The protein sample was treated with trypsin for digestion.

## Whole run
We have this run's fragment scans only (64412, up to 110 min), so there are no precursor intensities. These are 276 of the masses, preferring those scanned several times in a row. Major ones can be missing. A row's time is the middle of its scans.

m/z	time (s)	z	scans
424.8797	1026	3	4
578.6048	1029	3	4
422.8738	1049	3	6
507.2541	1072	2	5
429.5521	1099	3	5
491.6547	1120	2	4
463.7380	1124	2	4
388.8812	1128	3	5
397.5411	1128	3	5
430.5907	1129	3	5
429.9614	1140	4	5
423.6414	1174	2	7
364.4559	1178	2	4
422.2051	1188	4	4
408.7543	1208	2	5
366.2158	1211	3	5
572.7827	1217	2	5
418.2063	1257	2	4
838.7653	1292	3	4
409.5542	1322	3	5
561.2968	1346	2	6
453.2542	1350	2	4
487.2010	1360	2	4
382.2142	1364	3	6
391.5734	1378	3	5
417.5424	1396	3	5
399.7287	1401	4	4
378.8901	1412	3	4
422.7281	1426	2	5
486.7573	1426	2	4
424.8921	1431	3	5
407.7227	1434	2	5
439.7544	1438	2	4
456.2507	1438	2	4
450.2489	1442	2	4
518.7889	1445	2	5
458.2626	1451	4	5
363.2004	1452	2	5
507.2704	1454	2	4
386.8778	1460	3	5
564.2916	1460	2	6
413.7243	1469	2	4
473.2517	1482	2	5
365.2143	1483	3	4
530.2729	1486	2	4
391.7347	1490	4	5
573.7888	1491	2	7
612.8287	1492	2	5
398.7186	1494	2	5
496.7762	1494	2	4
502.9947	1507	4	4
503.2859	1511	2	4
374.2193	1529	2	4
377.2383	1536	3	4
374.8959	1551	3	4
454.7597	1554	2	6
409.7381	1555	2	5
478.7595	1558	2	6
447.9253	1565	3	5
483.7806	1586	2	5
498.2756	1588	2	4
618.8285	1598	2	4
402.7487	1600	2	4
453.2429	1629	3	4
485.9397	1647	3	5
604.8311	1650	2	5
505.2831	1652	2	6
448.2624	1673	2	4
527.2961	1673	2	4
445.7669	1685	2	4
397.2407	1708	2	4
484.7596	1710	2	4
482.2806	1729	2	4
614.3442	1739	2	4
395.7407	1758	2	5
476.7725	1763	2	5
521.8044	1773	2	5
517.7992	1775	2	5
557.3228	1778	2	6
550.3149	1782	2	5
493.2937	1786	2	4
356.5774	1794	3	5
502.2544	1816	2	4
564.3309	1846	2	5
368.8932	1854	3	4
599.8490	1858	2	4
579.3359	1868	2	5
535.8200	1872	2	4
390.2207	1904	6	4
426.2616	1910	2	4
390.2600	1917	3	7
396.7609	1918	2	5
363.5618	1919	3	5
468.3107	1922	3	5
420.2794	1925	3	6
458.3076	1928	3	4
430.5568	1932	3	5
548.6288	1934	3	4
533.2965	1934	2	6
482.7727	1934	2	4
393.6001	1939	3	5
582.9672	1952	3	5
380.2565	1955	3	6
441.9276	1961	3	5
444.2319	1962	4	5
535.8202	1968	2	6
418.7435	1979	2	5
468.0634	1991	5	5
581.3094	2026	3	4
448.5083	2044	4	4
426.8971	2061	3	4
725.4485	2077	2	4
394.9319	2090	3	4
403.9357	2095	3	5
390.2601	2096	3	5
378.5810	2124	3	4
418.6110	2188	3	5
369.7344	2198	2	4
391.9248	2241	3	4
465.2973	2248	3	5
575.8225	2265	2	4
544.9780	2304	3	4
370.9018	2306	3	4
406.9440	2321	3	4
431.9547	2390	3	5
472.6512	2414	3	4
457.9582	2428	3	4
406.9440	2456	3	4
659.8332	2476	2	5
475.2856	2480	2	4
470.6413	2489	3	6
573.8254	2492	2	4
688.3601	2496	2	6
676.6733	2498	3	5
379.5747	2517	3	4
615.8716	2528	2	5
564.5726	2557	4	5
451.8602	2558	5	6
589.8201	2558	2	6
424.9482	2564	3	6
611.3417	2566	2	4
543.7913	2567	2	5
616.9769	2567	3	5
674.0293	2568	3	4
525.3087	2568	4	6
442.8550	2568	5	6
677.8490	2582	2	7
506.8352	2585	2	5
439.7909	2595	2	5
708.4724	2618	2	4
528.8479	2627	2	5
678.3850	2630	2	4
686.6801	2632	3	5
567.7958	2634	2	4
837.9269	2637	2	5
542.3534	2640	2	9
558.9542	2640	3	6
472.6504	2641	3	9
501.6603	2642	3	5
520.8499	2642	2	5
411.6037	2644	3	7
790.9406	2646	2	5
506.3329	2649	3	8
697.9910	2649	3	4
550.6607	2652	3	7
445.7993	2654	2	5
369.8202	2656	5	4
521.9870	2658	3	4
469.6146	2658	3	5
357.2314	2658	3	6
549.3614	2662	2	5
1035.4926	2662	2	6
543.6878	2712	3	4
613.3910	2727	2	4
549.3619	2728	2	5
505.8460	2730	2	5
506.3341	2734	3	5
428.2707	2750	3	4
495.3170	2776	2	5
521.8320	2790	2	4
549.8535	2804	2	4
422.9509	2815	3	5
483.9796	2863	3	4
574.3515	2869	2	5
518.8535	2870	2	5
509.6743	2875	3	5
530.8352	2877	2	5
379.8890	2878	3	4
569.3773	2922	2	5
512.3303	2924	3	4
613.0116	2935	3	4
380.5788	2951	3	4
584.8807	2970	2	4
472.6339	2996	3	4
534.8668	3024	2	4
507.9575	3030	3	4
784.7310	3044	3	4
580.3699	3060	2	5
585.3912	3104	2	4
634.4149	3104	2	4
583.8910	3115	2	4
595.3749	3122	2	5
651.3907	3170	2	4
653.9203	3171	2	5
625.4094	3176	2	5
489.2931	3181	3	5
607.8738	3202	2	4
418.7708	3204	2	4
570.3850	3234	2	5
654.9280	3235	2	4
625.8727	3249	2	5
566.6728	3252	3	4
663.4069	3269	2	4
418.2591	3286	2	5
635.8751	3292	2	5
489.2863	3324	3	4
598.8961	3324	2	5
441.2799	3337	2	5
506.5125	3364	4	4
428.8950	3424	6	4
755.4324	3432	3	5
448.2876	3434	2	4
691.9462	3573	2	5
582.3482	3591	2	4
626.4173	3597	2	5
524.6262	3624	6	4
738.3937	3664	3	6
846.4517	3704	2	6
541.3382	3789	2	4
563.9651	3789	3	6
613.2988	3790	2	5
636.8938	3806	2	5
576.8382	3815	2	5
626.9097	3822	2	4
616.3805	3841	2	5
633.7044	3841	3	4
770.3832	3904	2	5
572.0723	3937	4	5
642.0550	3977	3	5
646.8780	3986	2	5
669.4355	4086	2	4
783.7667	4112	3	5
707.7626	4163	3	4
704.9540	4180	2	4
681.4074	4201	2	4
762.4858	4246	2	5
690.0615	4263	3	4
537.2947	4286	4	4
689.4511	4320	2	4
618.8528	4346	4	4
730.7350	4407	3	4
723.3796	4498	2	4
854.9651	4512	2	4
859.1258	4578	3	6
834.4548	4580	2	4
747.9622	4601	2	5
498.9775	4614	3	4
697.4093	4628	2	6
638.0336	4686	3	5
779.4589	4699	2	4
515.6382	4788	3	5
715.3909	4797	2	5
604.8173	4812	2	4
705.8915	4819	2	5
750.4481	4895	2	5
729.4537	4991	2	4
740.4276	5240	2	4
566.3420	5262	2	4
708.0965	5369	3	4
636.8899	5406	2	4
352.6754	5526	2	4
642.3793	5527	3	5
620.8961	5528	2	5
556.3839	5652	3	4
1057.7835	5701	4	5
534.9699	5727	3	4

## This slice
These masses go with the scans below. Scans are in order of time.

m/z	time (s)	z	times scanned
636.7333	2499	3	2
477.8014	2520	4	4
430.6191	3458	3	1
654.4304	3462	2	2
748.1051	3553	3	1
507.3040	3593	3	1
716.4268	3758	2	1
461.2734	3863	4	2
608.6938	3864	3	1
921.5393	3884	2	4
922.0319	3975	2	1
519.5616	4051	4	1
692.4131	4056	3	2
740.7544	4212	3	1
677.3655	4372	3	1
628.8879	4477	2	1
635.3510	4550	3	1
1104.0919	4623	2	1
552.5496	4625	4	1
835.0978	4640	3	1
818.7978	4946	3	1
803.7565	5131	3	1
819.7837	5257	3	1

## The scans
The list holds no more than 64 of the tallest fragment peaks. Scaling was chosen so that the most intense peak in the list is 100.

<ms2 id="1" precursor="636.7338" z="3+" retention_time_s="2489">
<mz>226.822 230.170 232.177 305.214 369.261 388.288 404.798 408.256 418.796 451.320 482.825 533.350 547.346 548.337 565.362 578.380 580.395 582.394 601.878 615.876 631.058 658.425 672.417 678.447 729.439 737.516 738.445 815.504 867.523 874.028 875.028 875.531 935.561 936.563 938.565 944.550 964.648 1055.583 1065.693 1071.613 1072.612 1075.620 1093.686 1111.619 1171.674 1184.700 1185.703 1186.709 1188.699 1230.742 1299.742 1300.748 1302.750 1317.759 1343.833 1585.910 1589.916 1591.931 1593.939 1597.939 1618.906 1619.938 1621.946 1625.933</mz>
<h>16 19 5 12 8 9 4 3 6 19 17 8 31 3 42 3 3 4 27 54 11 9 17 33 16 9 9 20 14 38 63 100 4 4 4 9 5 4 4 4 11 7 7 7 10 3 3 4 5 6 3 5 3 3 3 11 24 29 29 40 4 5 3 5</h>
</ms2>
Assigned peaks: 305.214 is intact tag, 369.261 is b1^2, 408.256 is y4^2, 418.796 is b2^2, 451.320 is y1, 482.825 is b3^2, 547.346 is b4^2, 548.337 is y2-NH3, 565.362 is y2, 615.876 is b5^2, 631.058 is parent-NH3^3, 672.417 is b6^2, 678.447 is y3, 729.439 is b7^2, 737.516 is b1, 815.504 is y4, 944.550 is y5, 964.648 is b3, 1055.583 is y6-NH3, 1065.693 is a4, 1072.612 is y6, 1093.686 is b4, 1171.674 is y7, 1230.742 is b5, 1343.833 is b6
Sequence: [TMTpro]-K[TMTpro]VQEHLNK[TMTpro] - 99%

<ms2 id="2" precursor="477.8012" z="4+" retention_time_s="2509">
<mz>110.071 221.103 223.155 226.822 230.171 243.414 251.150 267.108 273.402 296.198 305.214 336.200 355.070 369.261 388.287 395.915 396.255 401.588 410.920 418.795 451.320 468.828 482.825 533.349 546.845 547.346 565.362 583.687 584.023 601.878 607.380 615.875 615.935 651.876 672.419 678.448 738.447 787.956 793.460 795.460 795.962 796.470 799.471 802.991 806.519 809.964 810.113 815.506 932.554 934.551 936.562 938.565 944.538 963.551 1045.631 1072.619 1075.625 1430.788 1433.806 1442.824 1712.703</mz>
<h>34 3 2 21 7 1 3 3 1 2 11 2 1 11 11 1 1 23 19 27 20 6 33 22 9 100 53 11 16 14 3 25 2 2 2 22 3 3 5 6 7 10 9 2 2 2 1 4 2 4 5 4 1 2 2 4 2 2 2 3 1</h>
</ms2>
Same neutral mass as scan 1, in a different charge state and at about the same time. Recurring here: that scan's b3^2, b4^2, b5^2, b6^2, y1, y2, y3 and y4.
Assigned peaks: 110.071 is imm. H, 223.155 is internal HL-CO, 251.150 is internal HL, 267.108 is internal EH, 305.214 is intact tag, 369.261 is b1^2, 410.920 is b5^3, 418.795 is b2^2, 451.320 is y1, 482.825 is b3^2, 547.346 is b4^2, 565.362 is y2, 615.875 is b5^2, 672.419 is b6^2, 678.448 is y3, 815.506 is y4
Sequence: [TMTpro]-K[TMTpro]VQEHLNK[TMTpro] - 99%

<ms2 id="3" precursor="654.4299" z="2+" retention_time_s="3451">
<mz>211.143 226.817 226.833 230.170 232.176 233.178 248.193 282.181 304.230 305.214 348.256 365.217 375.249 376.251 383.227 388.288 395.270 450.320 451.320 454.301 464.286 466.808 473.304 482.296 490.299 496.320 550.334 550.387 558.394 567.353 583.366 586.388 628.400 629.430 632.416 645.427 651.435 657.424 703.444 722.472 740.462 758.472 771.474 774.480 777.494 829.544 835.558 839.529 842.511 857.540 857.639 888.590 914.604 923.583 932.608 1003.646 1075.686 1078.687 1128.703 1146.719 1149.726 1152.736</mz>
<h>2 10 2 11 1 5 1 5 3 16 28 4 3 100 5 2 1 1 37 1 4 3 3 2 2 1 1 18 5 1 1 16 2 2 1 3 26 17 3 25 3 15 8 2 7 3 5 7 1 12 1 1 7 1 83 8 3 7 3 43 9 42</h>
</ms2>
Assigned peaks: 211.143 is internal PL, 282.181 is internal PLA, 305.214 is intact tag, 348.256 is a1, 376.251 is b1, 383.227 is internal PLAT, 451.320 is y1, 466.808 is y6^2, 473.304 is b2, 482.296 is internal PLATV, 550.387 is y2, 558.394 is a3, 586.388 is b3, 629.430 is a4, 645.427 is parent-H2O^2, 651.435 is y3, 657.424 is b4, 722.472 is y4, 740.462 is b5-H2O, 758.472 is b5, 829.544 is a6, 835.558 is y5, 839.529 is b6-H2O, 857.540 is b6, 914.604 is y6-H2O, 932.608 is y6
Sequence: [TMTpro]-APLATVK[TMTpro] - 99%

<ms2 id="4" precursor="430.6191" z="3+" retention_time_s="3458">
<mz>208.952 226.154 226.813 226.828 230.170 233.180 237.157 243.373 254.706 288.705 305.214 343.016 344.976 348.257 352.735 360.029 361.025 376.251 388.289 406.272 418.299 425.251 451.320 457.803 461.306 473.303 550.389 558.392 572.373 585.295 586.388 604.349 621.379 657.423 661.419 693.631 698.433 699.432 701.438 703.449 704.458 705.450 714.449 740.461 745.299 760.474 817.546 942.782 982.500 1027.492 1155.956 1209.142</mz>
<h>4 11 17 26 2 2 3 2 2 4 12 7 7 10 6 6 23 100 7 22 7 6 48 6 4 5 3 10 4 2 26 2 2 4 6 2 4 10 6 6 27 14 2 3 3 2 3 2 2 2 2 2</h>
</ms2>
Relative to scan 3, the neutral mass is about 18.01 Da lighter. Shared peaks include scan 3's b1, b2, b3, b4, y1 and y2. Moved by the same mass, divided by the ion's charge: that scan's b5 to 740.461, y4 to 704.458, y5 to 817.546, y6^2 to 457.803.
Assigned peaks: 305.214 is intact tag, 348.257 is a1, 352.735 is y4^2, 376.251 is b1, 451.320 is y1, 457.803 is y6^2, 473.303 is b2, 550.389 is y2, 558.392 is a3, 586.388 is b3, 657.423 is b4, 704.458 is y4, 740.461 is b5, 817.546 is y5
Sequence: [TMTpro]-APLAT[Dehydrated]VK[TMTpro] - 90%

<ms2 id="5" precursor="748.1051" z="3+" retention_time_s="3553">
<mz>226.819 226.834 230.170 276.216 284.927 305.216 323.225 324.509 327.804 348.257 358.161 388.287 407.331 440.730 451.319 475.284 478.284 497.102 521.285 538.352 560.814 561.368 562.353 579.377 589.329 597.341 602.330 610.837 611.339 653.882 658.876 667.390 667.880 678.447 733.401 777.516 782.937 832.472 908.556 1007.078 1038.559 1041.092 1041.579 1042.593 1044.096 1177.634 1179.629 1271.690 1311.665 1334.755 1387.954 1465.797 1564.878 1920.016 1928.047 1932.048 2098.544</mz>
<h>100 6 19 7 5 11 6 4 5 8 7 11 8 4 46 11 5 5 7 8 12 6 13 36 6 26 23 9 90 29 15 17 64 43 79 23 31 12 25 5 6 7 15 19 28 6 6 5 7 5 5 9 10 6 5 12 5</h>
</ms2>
Assigned peaks: 305.216 is intact tag, 451.319 is y1, 475.284 is b3^2, 560.814 is b5^2, 561.368 is y2-H2O, 562.353 is y2-NH3, 579.377 is y2, 602.330 is b6-H2O^2, 611.339 is b6^2, 658.876 is b7-H2O^2, 667.880 is b7^2, 678.447 is y3, 733.401 is b8^2, 777.516 is y4, 782.937 is b9^2, 832.472 is b10^2, 908.556 is y5, 1334.755 is b7, 1465.797 is b8, 1564.878 is b9
Sequence: [TMTpro]-K[TMTpro]D[Dehydrated]DGNTIMVVQK[TMTpro] - 45%; or [TMTpro]-K[TMTpro]DD[Dehydrated]GNTIMVVQK[TMTpro] - 45%
The fragments leave the site open.

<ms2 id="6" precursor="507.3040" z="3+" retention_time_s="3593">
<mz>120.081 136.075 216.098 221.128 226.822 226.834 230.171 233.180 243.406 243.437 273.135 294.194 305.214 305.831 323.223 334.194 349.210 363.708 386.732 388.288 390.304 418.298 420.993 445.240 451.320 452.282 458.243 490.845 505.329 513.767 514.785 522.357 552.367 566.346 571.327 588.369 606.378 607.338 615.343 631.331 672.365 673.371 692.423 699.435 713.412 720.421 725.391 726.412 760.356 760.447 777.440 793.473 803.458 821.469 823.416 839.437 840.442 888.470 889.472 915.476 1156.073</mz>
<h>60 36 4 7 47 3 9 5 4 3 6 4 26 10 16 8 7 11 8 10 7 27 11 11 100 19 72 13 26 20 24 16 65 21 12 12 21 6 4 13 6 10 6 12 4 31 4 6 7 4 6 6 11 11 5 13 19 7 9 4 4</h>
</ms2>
Assigned peaks: 120.081 is imm. F, 305.214 is intact tag, 390.304 is a1, 418.298 is b1, 451.320 is y1, 505.329 is b2, 552.367 is y2, 588.369 is b3-H2O, 606.378 is b3, 692.423 is a4, 699.435 is y3, 720.421 is b4, 760.447 is parent^2, 793.473 is a5, 803.458 is b5-H2O, 821.469 is b5
Sequence: [TMTpro]-ISTNTFTK[TMTpro] - 99%

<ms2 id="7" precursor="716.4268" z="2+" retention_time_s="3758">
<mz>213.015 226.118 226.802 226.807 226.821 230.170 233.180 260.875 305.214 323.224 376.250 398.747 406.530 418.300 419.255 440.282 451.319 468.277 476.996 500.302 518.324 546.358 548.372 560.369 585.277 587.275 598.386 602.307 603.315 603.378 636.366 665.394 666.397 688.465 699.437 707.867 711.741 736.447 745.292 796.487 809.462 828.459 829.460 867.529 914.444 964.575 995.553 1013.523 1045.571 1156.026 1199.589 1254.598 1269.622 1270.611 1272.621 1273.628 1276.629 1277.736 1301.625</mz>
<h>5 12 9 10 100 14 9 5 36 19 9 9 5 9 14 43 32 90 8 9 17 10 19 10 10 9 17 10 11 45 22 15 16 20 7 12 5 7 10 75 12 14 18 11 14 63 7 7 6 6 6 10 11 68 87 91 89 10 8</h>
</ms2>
Assigned peaks: 305.214 is intact tag, 398.747 is y4^2, 440.282 is a1, 451.319 is y1, 468.277 is b1, 598.386 is y2, 636.366 is b3, 699.437 is y3, 796.487 is y4, 867.529 is y5, 964.575 is y6
Sequence: [TMTpro]-YPAPTFK[TMTpro] - 99%

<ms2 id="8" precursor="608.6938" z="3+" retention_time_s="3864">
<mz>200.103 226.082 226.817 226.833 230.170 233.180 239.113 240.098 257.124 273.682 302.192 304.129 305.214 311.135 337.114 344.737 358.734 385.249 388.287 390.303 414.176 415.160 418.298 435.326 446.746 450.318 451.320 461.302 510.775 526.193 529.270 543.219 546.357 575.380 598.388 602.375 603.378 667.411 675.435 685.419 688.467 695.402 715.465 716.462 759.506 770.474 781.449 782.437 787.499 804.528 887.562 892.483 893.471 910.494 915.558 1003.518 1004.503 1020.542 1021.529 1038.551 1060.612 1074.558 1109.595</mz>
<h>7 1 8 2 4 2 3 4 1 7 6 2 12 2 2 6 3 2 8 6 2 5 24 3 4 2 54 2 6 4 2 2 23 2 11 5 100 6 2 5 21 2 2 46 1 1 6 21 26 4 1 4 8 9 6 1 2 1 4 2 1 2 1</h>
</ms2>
Assigned peaks: 200.103 is internal AQ, 257.124 is internal QQ, 305.214 is intact tag, 390.303 is a1, 418.298 is b1, 446.746 is y5-NH3^2, 451.320 is y1, 510.775 is y6-NH3^2, 546.357 is b2, 575.380 is a3, 598.388 is y2, 603.378 is b3, 667.411 is y3, 688.467 is a4, 716.462 is b4, 759.506 is a5, 770.474 is b5-NH3, 781.449 is y4, 787.499 is b5, 887.562 is a6, 892.483 is y5-NH3, 915.558 is b6, 1020.542 is y6-NH3
Sequence: [TMTpro]-LQGIAQQNS[Dehydrated]FK[TMTpro] - 70%

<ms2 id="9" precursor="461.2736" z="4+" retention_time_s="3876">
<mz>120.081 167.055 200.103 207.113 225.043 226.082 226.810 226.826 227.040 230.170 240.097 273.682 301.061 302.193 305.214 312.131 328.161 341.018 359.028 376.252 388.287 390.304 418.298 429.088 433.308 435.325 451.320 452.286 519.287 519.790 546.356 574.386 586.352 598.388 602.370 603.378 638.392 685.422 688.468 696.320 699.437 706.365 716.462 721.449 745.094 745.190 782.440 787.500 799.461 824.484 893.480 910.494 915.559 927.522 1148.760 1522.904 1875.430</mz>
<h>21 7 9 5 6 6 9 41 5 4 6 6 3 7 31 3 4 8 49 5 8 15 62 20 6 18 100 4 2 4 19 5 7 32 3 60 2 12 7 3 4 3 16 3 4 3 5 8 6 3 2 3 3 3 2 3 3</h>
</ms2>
Assigned peaks: 120.081 is imm. F, 200.103 is internal AQ, 305.214 is intact tag, 328.161 is internal AQQ, 390.304 is a1, 418.298 is b1, 433.308 is y1-H2O, 451.320 is y1, 519.287 is y6-H2O^2, 546.356 is b2, 586.352 is b3-NH3, 598.388 is y2, 603.378 is b3, 685.422 is y3, 688.468 is a4, 699.437 is b4-NH3, 716.462 is b4, 782.440 is y4-NH3, 787.500 is b5, 799.461 is y4, 910.494 is y5-NH3, 915.559 is b6, 927.522 is y5
Sequence: [TMTpro]-LQGIAQQNSFK[TMTpro] - 99%

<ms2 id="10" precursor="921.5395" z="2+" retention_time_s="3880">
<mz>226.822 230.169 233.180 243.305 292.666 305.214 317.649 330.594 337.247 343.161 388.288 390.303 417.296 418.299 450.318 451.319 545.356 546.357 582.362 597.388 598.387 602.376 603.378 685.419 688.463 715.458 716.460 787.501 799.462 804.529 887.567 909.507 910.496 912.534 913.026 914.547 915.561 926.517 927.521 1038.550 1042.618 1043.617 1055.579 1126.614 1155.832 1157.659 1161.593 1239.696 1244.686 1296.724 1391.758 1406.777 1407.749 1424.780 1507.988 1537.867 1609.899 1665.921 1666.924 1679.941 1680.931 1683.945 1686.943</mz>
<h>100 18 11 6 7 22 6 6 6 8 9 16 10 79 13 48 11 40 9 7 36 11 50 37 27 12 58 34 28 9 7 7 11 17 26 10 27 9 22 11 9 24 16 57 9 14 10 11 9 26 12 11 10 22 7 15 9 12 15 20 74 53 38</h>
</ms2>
Same neutral mass as scan 9, in a different charge state and at about the same time. Shared peaks include that scan's b4, b5, b6, y1, y2, y3, y4 and y5.
Assigned peaks: 305.214 is intact tag, 390.303 is a1, 418.299 is b1, 451.319 is y1, 546.357 is b2, 598.387 is y2, 603.378 is b3, 685.419 is y3, 688.463 is a4, 716.460 is b4, 787.501 is b5, 799.462 is y4, 887.567 is a6, 909.507 is y5-H2O, 910.496 is y5-NH3, 912.534 is parent-H2O^2, 913.026 is parent-NH3^2, 915.561 is b6, 927.521 is y5, 1038.550 is y6-NH3, 1043.617 is b7, 1055.579 is y6, 1126.614 is y7, 1157.659 is b8, 1239.696 is y8, 1244.686 is b9, 1296.724 is y9, 1391.758 is b10, 1406.777 is y10-H2O, 1407.749 is y10-NH3, 1424.780 is y10
Sequence: [TMTpro]-LQGIAQQNSFK[TMTpro] - 99%

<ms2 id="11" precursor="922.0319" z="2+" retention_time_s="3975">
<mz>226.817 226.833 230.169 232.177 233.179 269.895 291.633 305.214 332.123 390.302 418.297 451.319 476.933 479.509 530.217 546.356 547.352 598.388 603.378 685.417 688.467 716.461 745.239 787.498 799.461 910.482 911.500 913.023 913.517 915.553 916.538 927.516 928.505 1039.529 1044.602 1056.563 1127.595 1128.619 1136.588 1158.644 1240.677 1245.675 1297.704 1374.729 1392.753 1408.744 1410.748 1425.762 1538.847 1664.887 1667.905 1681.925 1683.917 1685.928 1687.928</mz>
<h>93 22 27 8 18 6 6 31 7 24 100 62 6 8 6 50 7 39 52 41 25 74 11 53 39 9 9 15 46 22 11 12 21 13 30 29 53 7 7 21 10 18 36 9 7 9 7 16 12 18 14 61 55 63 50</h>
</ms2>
Relative to scan 9, the neutral mass is about 0.98 Da heavier. Shared peaks include that scan's b3, b4, b5, b6, y1, y2, y3 and y4. Moved by the same mass: scan 9's y5 to 928.505.
Assigned peaks: 305.214 is intact tag, 390.302 is a1, 418.297 is b1, 451.319 is y1, 546.356 is b2, 598.388 is y2, 603.378 is b3, 685.417 is y3, 688.467 is a4, 716.461 is b4, 787.498 is b5, 799.461 is y4, 913.023 is parent-H2O^2, 913.517 is parent-NH3^2, 915.553 is b6, 928.505 is y5, 1039.529 is y6-NH3, 1044.602 is b7, 1056.563 is y6, 1127.595 is y7, 1158.644 is b8, 1240.677 is y8, 1245.675 is b9, 1297.704 is y9, 1374.729 is b10-H2O, 1392.753 is b10, 1408.744 is y10-NH3, 1425.762 is y10
Sequence: [TMTpro]-LQGIAQQ[Deamidated]NSFK[TMTpro] - 98%

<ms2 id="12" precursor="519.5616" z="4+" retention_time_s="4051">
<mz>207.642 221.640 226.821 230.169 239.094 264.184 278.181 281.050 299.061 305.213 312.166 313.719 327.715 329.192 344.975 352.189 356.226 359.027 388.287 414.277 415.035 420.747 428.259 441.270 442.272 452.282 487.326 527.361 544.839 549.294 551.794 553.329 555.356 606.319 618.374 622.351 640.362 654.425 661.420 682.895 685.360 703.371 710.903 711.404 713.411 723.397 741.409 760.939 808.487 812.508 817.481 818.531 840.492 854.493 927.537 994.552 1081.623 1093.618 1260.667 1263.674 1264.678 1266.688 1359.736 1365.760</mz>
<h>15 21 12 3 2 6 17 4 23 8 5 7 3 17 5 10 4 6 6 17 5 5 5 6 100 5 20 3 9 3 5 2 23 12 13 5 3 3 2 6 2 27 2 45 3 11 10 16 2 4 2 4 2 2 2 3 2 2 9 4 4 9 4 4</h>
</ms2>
Assigned peaks: 221.640 is b1^2, 278.181 is b2^2, 305.213 is intact tag, 312.166 is y3-NH3, 327.715 is b3^2, 329.192 is y3, 356.226 is b4^2, 414.277 is a1, 420.747 is b5^2, 428.259 is y4, 442.272 is b1, 487.326 is y6^2, 527.361 is a2, 544.839 is y7^2, 551.794 is b7^2, 555.356 is b2, 618.374 is y8^2, 654.425 is b3, 661.420 is internal DLK[TMTpro], 682.895 is y9^2, 711.404 is y10^2, 760.939 is y11^2, 808.487 is internal FDLK[TMTpro], 817.481 is y12^2, 840.492 is b5
Sequence: [TMTpro]-HLVGEFDLK[TMTpro]VPGR - 99%
Looks chimeric with: [TMTpro]-FTSTLPGISSSR, charge 3, m/z 519.62; its peaks: 549.294 is y5, 553.329 is b2, 606.319 is y6, 640.362 is b3, 703.371 is y7, 741.409 is b4, 854.493 is b5

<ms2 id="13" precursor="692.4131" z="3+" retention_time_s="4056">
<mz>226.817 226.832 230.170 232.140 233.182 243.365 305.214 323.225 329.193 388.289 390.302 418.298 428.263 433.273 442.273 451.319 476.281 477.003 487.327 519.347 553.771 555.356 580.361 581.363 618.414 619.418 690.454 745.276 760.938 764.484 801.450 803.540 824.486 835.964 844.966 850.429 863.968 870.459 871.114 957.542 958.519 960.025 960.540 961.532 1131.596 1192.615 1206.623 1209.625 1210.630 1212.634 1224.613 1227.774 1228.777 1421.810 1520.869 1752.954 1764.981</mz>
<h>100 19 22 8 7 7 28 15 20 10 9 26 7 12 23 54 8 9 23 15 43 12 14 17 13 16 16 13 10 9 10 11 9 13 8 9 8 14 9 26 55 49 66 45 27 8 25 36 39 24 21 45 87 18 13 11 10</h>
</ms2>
The same neutral mass as scan 12, in a different charge state and at about the same time. The peaks in common include that scan's b1, b2, y3, y4, y6^2 and y11^2.
Assigned peaks: 232.140 is y2, 305.214 is intact tag, 329.193 is y3, 428.263 is y4, 442.273 is b1, 487.327 is y6^2, 555.356 is b2, 760.938 is y11^2, 824.486 is b9^2, 1421.810 is y10, 1520.869 is y11
Sequence: [TMTpro]-HLVGEFDLK[TMTpro]VPGR - 90%

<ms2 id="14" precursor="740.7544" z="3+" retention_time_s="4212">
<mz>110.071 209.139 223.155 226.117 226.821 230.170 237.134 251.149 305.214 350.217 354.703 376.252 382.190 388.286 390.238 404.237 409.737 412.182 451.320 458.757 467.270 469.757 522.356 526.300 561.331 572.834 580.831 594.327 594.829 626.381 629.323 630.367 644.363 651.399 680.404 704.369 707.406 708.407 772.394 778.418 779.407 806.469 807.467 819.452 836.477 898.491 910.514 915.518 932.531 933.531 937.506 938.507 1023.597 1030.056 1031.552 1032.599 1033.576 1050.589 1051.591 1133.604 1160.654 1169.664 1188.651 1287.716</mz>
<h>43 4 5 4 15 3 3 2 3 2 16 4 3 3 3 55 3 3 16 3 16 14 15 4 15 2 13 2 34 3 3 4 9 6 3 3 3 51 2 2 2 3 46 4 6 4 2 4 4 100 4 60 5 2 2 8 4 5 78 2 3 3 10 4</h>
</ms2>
Assigned peaks: 110.071 is imm. H, 209.139 is internal HV-CO, 223.155 is internal LH-CO, 226.117 is internal PQ, 237.134 is internal HV, 251.149 is internal LH, 305.214 is intact tag, 350.217 is internal LHV, 376.252 is b1, 382.190 is internal MLH, 409.737 is y5-H2O^2, 412.182 is internal PQGE, 451.320 is y1, 458.757 is y6-NH3^2, 467.270 is y6^2, 522.356 is y2, 561.331 is b3, 594.829 is b8^2, 644.363 is b9^2, 651.399 is y3, 807.467 is b5, 819.452 is y5-NH3, 836.477 is y5, 910.514 is a6, 915.518 is y6-H2O, 933.531 is y6, 938.507 is b6, 1023.597 is a7, 1032.599 is y7, 1033.576 is b7-H2O, 1051.591 is b7, 1160.654 is a8, 1169.664 is y8, 1188.651 is b8, 1287.716 is b9
Sequence: [TMTpro]-AGQFVMLHVPQGEAK[TMTpro] - 99%

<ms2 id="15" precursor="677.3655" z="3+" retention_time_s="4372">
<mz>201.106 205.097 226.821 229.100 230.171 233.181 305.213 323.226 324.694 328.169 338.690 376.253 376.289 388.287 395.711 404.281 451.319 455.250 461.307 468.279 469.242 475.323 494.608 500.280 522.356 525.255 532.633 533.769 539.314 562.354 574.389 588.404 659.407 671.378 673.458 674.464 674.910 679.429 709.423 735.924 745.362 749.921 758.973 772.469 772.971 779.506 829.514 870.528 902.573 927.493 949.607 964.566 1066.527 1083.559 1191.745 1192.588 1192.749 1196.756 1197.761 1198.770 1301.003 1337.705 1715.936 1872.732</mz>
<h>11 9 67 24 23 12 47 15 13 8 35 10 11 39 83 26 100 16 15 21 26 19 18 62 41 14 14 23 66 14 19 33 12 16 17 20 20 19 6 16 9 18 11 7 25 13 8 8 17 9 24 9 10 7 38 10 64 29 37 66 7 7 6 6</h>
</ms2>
Assigned peaks: 205.097 is y1, 305.213 is intact tag, 328.169 is internal PMV, 338.690 is b3^2, 395.711 is b4^2, 468.279 is b1, 469.242 is b5^2, 525.255 is b6-NH3^2, 533.769 is b6^2, 539.314 is b2, 659.407 is internal EK[TMTpro]P, 709.423 is internal FEK[TMTpro], 749.921 is b7^2, 964.566 is y5, 1066.527 is b6, 1337.705 is y8-NH3
Sequence: [TMTpro]-YAHNFEK[TMTpro]PMVW - 99%

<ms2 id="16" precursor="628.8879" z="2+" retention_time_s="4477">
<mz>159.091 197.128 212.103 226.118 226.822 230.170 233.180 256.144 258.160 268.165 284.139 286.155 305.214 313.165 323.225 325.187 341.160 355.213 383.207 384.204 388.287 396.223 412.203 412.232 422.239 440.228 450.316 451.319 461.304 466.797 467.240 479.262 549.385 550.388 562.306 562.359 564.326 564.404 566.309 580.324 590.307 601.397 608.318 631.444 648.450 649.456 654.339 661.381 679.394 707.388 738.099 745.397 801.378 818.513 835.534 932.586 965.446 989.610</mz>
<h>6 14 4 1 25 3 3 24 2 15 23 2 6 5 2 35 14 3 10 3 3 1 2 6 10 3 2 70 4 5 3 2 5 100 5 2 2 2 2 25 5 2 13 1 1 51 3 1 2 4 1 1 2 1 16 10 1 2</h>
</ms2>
Assigned peaks: none made
Sequence: no reliable match

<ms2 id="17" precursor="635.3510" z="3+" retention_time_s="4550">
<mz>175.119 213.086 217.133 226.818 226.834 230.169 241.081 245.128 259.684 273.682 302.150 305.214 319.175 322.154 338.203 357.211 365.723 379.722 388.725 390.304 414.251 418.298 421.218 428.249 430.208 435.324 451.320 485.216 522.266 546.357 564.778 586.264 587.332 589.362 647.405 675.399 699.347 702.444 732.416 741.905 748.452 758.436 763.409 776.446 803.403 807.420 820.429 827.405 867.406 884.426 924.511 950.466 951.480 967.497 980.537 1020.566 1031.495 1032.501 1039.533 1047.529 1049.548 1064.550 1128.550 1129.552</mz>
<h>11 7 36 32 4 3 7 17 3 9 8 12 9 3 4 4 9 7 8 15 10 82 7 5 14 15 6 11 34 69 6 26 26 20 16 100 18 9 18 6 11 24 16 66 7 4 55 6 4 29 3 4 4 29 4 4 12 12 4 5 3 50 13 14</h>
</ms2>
Assigned peaks: 175.119 is y1, 305.214 is intact tag, 587.332 is y5, 589.362 is b3, 702.444 is b4, 924.511 is y8, 980.537 is b6, 1039.533 is y9, 1049.548 is b7-H2O
Sequence: [TMTpro]-VANIYDSLHPAMLR - 90%
Looks chimeric with: [TMTpro]-LQETPFGQLTYM[Oxidation]R, charge 3, m/z 635.33; its peaks: 322.154 is y2, 485.216 is y3, 546.357 is b2, 586.264 is y4, 675.399 is b3, 699.347 is y5, 776.446 is b4, 827.405 is y6, 884.426 is y7, 1020.566 is b6, 1031.495 is y8, 1128.550 is y9

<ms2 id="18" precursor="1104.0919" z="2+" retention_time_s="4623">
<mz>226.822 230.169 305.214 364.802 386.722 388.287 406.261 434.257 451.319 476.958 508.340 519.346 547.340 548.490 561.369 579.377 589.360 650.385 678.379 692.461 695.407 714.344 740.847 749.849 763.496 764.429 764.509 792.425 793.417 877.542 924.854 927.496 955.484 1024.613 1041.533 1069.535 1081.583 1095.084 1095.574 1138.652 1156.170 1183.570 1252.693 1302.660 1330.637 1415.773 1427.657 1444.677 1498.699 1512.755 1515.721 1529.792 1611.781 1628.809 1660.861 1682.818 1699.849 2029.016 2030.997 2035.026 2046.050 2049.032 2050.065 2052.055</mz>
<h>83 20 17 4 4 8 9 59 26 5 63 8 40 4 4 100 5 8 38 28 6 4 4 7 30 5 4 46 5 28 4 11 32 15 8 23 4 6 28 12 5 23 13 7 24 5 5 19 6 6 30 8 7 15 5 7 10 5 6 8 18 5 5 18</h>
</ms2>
Assigned peaks: 305.214 is intact tag, 406.261 is a1, 434.257 is b1, 451.319 is y1, 508.340 is y2, 519.346 is a2, 547.340 is b2, 561.369 is y3-H2O, 579.377 is y3, 650.385 is a3, 678.379 is b3, 692.461 is y4, 763.496 is y5, 764.429 is a4, 792.425 is b4, 877.542 is y6, 927.496 is a5, 955.484 is b5, 1024.613 is y7, 1041.533 is a6, 1069.535 is b6, 1095.084 is parent-H2O^2, 1095.574 is parent-NH3^2, 1138.652 is y8, 1183.570 is b7, 1252.693 is y9, 1330.637 is b8, 1427.657 is b9-NH3, 1444.677 is b9, 1498.699 is b10-NH3, 1515.721 is b10, 1529.792 is y11, 1611.781 is b11-NH3, 1628.809 is b11, 1682.818 is b12-NH3, 1699.849 is b12
Sequence: [TMTpro]-ELMNYNNFNAIAGK[TMTpro] - 99%

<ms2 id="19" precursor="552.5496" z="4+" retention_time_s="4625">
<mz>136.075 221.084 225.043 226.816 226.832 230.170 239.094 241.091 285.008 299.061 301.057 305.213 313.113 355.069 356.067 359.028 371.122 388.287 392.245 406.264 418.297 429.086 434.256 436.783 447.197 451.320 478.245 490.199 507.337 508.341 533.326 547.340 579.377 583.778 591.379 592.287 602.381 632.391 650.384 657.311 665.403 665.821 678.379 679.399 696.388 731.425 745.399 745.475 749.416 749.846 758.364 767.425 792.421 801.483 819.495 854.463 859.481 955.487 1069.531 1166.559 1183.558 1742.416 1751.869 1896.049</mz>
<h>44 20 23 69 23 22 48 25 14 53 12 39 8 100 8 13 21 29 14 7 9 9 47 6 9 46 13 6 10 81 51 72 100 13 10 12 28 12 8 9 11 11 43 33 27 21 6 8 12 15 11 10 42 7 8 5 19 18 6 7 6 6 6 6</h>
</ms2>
The same neutral mass as scan 18, in a different charge state and at about the same time. The peaks in common include scan 18's b2, b3, b4, b5, b6, y1, y2 and y3.
Assigned peaks: 136.075 is imm. Y, 305.213 is intact tag, 406.264 is a1, 434.256 is b1, 447.197 is internal NFNA, 451.320 is y1, 508.341 is y2, 547.340 is b2, 579.377 is y3, 650.384 is a3, 678.379 is b3, 792.421 is b4, 955.487 is b5, 1069.531 is b6
Sequence: [TMTpro]-ELMNYNNFNAIAGK[TMTpro] - 99%

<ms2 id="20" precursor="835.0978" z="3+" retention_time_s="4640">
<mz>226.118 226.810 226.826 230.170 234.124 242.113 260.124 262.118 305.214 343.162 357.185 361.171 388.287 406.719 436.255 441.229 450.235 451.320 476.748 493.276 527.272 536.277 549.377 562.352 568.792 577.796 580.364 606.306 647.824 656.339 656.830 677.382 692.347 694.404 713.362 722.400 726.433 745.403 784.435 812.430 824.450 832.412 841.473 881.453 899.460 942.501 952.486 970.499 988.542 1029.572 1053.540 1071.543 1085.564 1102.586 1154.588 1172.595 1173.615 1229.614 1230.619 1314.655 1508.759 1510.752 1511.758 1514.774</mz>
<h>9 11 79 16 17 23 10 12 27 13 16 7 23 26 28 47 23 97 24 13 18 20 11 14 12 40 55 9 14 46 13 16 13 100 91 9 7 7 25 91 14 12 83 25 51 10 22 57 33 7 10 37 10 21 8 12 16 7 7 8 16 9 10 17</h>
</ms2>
Assigned peaks: 234.124 is internal NF-CO, 242.113 is internal SAT-H2O, 260.124 is internal SAT, 262.118 is internal NF, 305.214 is intact tag, 361.171 is internal SATT, 436.255 is b1, 451.320 is y1, 493.276 is b2, 562.352 is y2-H2O, 580.364 is y2, 656.339 is b3, 677.382 is y3-NH3, 694.404 is y3, 713.362 is b4, 784.435 is a5, 812.430 is b5, 824.450 is y4-NH3, 841.473 is y4, 881.453 is b6-H2O, 899.460 is b6, 942.501 is a7, 952.486 is b7-H2O, 970.499 is b7, 988.542 is y5, 1053.540 is b8-H2O, 1071.543 is b8, 1085.564 is y6-NH3, 1102.586 is y6, 1154.588 is b9-H2O, 1172.595 is b9, 1173.615 is y7, 1229.614 is b10, 1230.619 is b10 iso1, 1314.655 is y9-NH3
Sequence: [TMTpro]-MGYGVSATTGTANFFNEK[TMTpro] - 99%

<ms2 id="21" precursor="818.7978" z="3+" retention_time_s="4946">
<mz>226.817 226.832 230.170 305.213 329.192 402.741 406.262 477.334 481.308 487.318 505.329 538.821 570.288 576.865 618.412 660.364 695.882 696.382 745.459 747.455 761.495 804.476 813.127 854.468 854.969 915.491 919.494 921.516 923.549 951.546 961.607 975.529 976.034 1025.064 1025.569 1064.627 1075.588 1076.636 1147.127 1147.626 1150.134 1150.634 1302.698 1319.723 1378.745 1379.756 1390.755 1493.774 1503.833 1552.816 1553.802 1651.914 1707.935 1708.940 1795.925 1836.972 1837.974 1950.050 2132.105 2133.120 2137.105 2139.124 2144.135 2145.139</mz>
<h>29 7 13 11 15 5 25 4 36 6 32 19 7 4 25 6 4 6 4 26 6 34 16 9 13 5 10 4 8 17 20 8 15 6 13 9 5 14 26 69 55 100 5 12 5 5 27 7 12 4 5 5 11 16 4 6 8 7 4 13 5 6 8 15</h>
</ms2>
Assigned peaks: 305.213 is intact tag, 329.192 is y3, 406.262 is b1, 477.334 is a2, 481.308 is y6^2, 487.318 is b2-H2O, 505.329 is b2, 538.821 is y7^2, 618.412 is b3, 660.364 is y9^2, 695.882 is y10^2, 696.382 is y10^2 iso1, 747.455 is b4, 761.495 is y4, 804.476 is b5, 813.127 is parent-NH3^3, 854.468 is y13^2, 854.969 is y13^2 iso1, 923.549 is a6, 951.546 is b6, 961.607 is y6, 975.529 is y15^2, 976.034 is y15^2 iso1, 1025.064 is y16^2, 1025.569 is y16^2 iso1, 1064.627 is b7, 1076.636 is y7, 1302.698 is y9-NH3, 1319.723 is y9, 1378.745 is b10, 1379.756 is b10 iso1, 1390.755 is y10, 1493.774 is b11, 1503.833 is y11, 1707.935 is y13, 1708.940 is y13 iso1, 1836.972 is y14, 1837.974 is y14 iso1, 1950.050 is y15
Sequence: [TMTpro]-TVLEGFLAQDDSLK[TMTpro]GPR - 99%

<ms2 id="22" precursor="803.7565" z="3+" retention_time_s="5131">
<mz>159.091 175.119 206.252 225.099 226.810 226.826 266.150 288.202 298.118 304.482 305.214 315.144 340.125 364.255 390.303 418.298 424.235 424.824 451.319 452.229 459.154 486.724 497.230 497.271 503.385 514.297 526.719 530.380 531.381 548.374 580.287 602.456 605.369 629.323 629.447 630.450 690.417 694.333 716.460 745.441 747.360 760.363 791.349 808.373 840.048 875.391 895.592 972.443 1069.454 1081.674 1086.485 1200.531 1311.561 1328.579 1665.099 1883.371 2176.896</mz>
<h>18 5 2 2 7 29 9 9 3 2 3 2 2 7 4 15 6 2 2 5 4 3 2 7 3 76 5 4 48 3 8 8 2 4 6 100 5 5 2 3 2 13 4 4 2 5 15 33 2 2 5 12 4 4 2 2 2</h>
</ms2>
Assigned peaks: 159.091 is imm. W, 175.119 is y1, 266.150 is internal PPA, 288.202 is y2, 305.214 is intact tag, 315.144 is internal WQ, 390.303 is a1, 418.298 is b1, 452.229 is internal PPAW, 459.154 is internal PDMD, 486.724 is y8^2, 497.271 is y4-NH3, 503.385 is a2, 514.297 is y4, 531.381 is b2, 580.287 is internal PPAWQ, 602.456 is a3, 629.323 is y5, 630.450 is b3, 694.333 is internal PPAWQN, 760.363 is y6, 875.391 is y7, 895.592 is b6, 972.443 is y8, 1069.454 is y9-NH3, 1081.674 is b7, 1086.485 is y9, 1200.531 is y10, 1311.561 is y11-NH3, 1328.579 is y11
Sequence: [TMTpro]-LLVPPAWQNNPDMDPELR - 99%

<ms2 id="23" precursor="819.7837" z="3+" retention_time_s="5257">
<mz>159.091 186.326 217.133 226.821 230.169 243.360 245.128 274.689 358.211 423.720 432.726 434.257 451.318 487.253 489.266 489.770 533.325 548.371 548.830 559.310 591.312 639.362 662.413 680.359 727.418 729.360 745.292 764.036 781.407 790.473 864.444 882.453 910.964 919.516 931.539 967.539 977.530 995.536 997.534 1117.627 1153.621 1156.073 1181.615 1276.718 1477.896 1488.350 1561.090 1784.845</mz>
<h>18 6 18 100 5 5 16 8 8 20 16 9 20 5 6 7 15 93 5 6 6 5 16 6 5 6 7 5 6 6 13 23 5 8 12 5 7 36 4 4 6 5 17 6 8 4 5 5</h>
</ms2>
Assigned peaks: 159.091 is imm. W, 217.133 is internal PF-CO, 245.128 is internal PF, 274.689 is y2^2, 358.211 is internal PFL, 434.257 is b1, 451.318 is y1, 487.253 is internal PFLE, 533.325 is b2, 548.371 is y2, 662.413 is y3, 680.359 is b3, 729.360 is internal PFLEQN, 781.407 is b4, 790.473 is y4, 864.444 is b5-H2O, 882.453 is b5, 919.516 is y5, 931.539 is b6-CH4SO, 967.539 is a6, 977.530 is b6-H2O, 995.536 is b6, 1153.621 is a7, 1181.615 is b7, 1276.718 is y8
Sequence: [TMTpro]-EVM[Oxidation]TTLWPFLEQNPK[TMTpro] - 99%

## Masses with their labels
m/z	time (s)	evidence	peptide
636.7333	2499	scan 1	[TMTpro]-K[TMTpro]VQEHLNK[TMTpro]
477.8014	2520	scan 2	[TMTpro]-K[TMTpro]VQEHLNK[TMTpro]
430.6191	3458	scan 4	[TMTpro]-APLAT[Dehydrated]VK[TMTpro]
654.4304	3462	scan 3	[TMTpro]-APLATVK[TMTpro]
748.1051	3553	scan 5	[TMTpro]-K[TMTpro]D[Dehydrated]DGNTIMVVQK[TMTpro] (site uncertain)
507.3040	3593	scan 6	[TMTpro]-ISTNTFTK[TMTpro]
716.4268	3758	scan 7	[TMTpro]-YPAPTFK[TMTpro]
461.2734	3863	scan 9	[TMTpro]-LQGIAQQNSFK[TMTpro]
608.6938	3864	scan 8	[TMTpro]-LQGIAQQNS[Dehydrated]FK[TMTpro] (uncertain)
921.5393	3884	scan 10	[TMTpro]-LQGIAQQNSFK[TMTpro]
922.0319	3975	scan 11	[TMTpro]-LQGIAQQ[Deamidated]NSFK[TMTpro]
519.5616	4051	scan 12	[TMTpro]-HLVGEFDLK[TMTpro]VPGR
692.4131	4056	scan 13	[TMTpro]-HLVGEFDLK[TMTpro]VPGR
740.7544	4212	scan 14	[TMTpro]-AGQFVMLHVPQGEAK[TMTpro]
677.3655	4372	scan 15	[TMTpro]-YAHNFEK[TMTpro]PMVW
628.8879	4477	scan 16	unknown
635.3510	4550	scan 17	[TMTpro]-VANIYDSLHPAMLR
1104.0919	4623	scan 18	[TMTpro]-ELMNYNNFNAIAGK[TMTpro]
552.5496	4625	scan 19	[TMTpro]-ELMNYNNFNAIAGK[TMTpro]
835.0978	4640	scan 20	[TMTpro]-MGYGVSATTGTANFFNEK[TMTpro]
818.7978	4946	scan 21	[TMTpro]-TVLEGFLAQDDSLK[TMTpro]GPR
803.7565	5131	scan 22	[TMTpro]-LLVPPAWQNNPDMDPELR
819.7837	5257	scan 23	[TMTpro]-EVM[Oxidation]TTLWPFLEQNPK[TMTpro]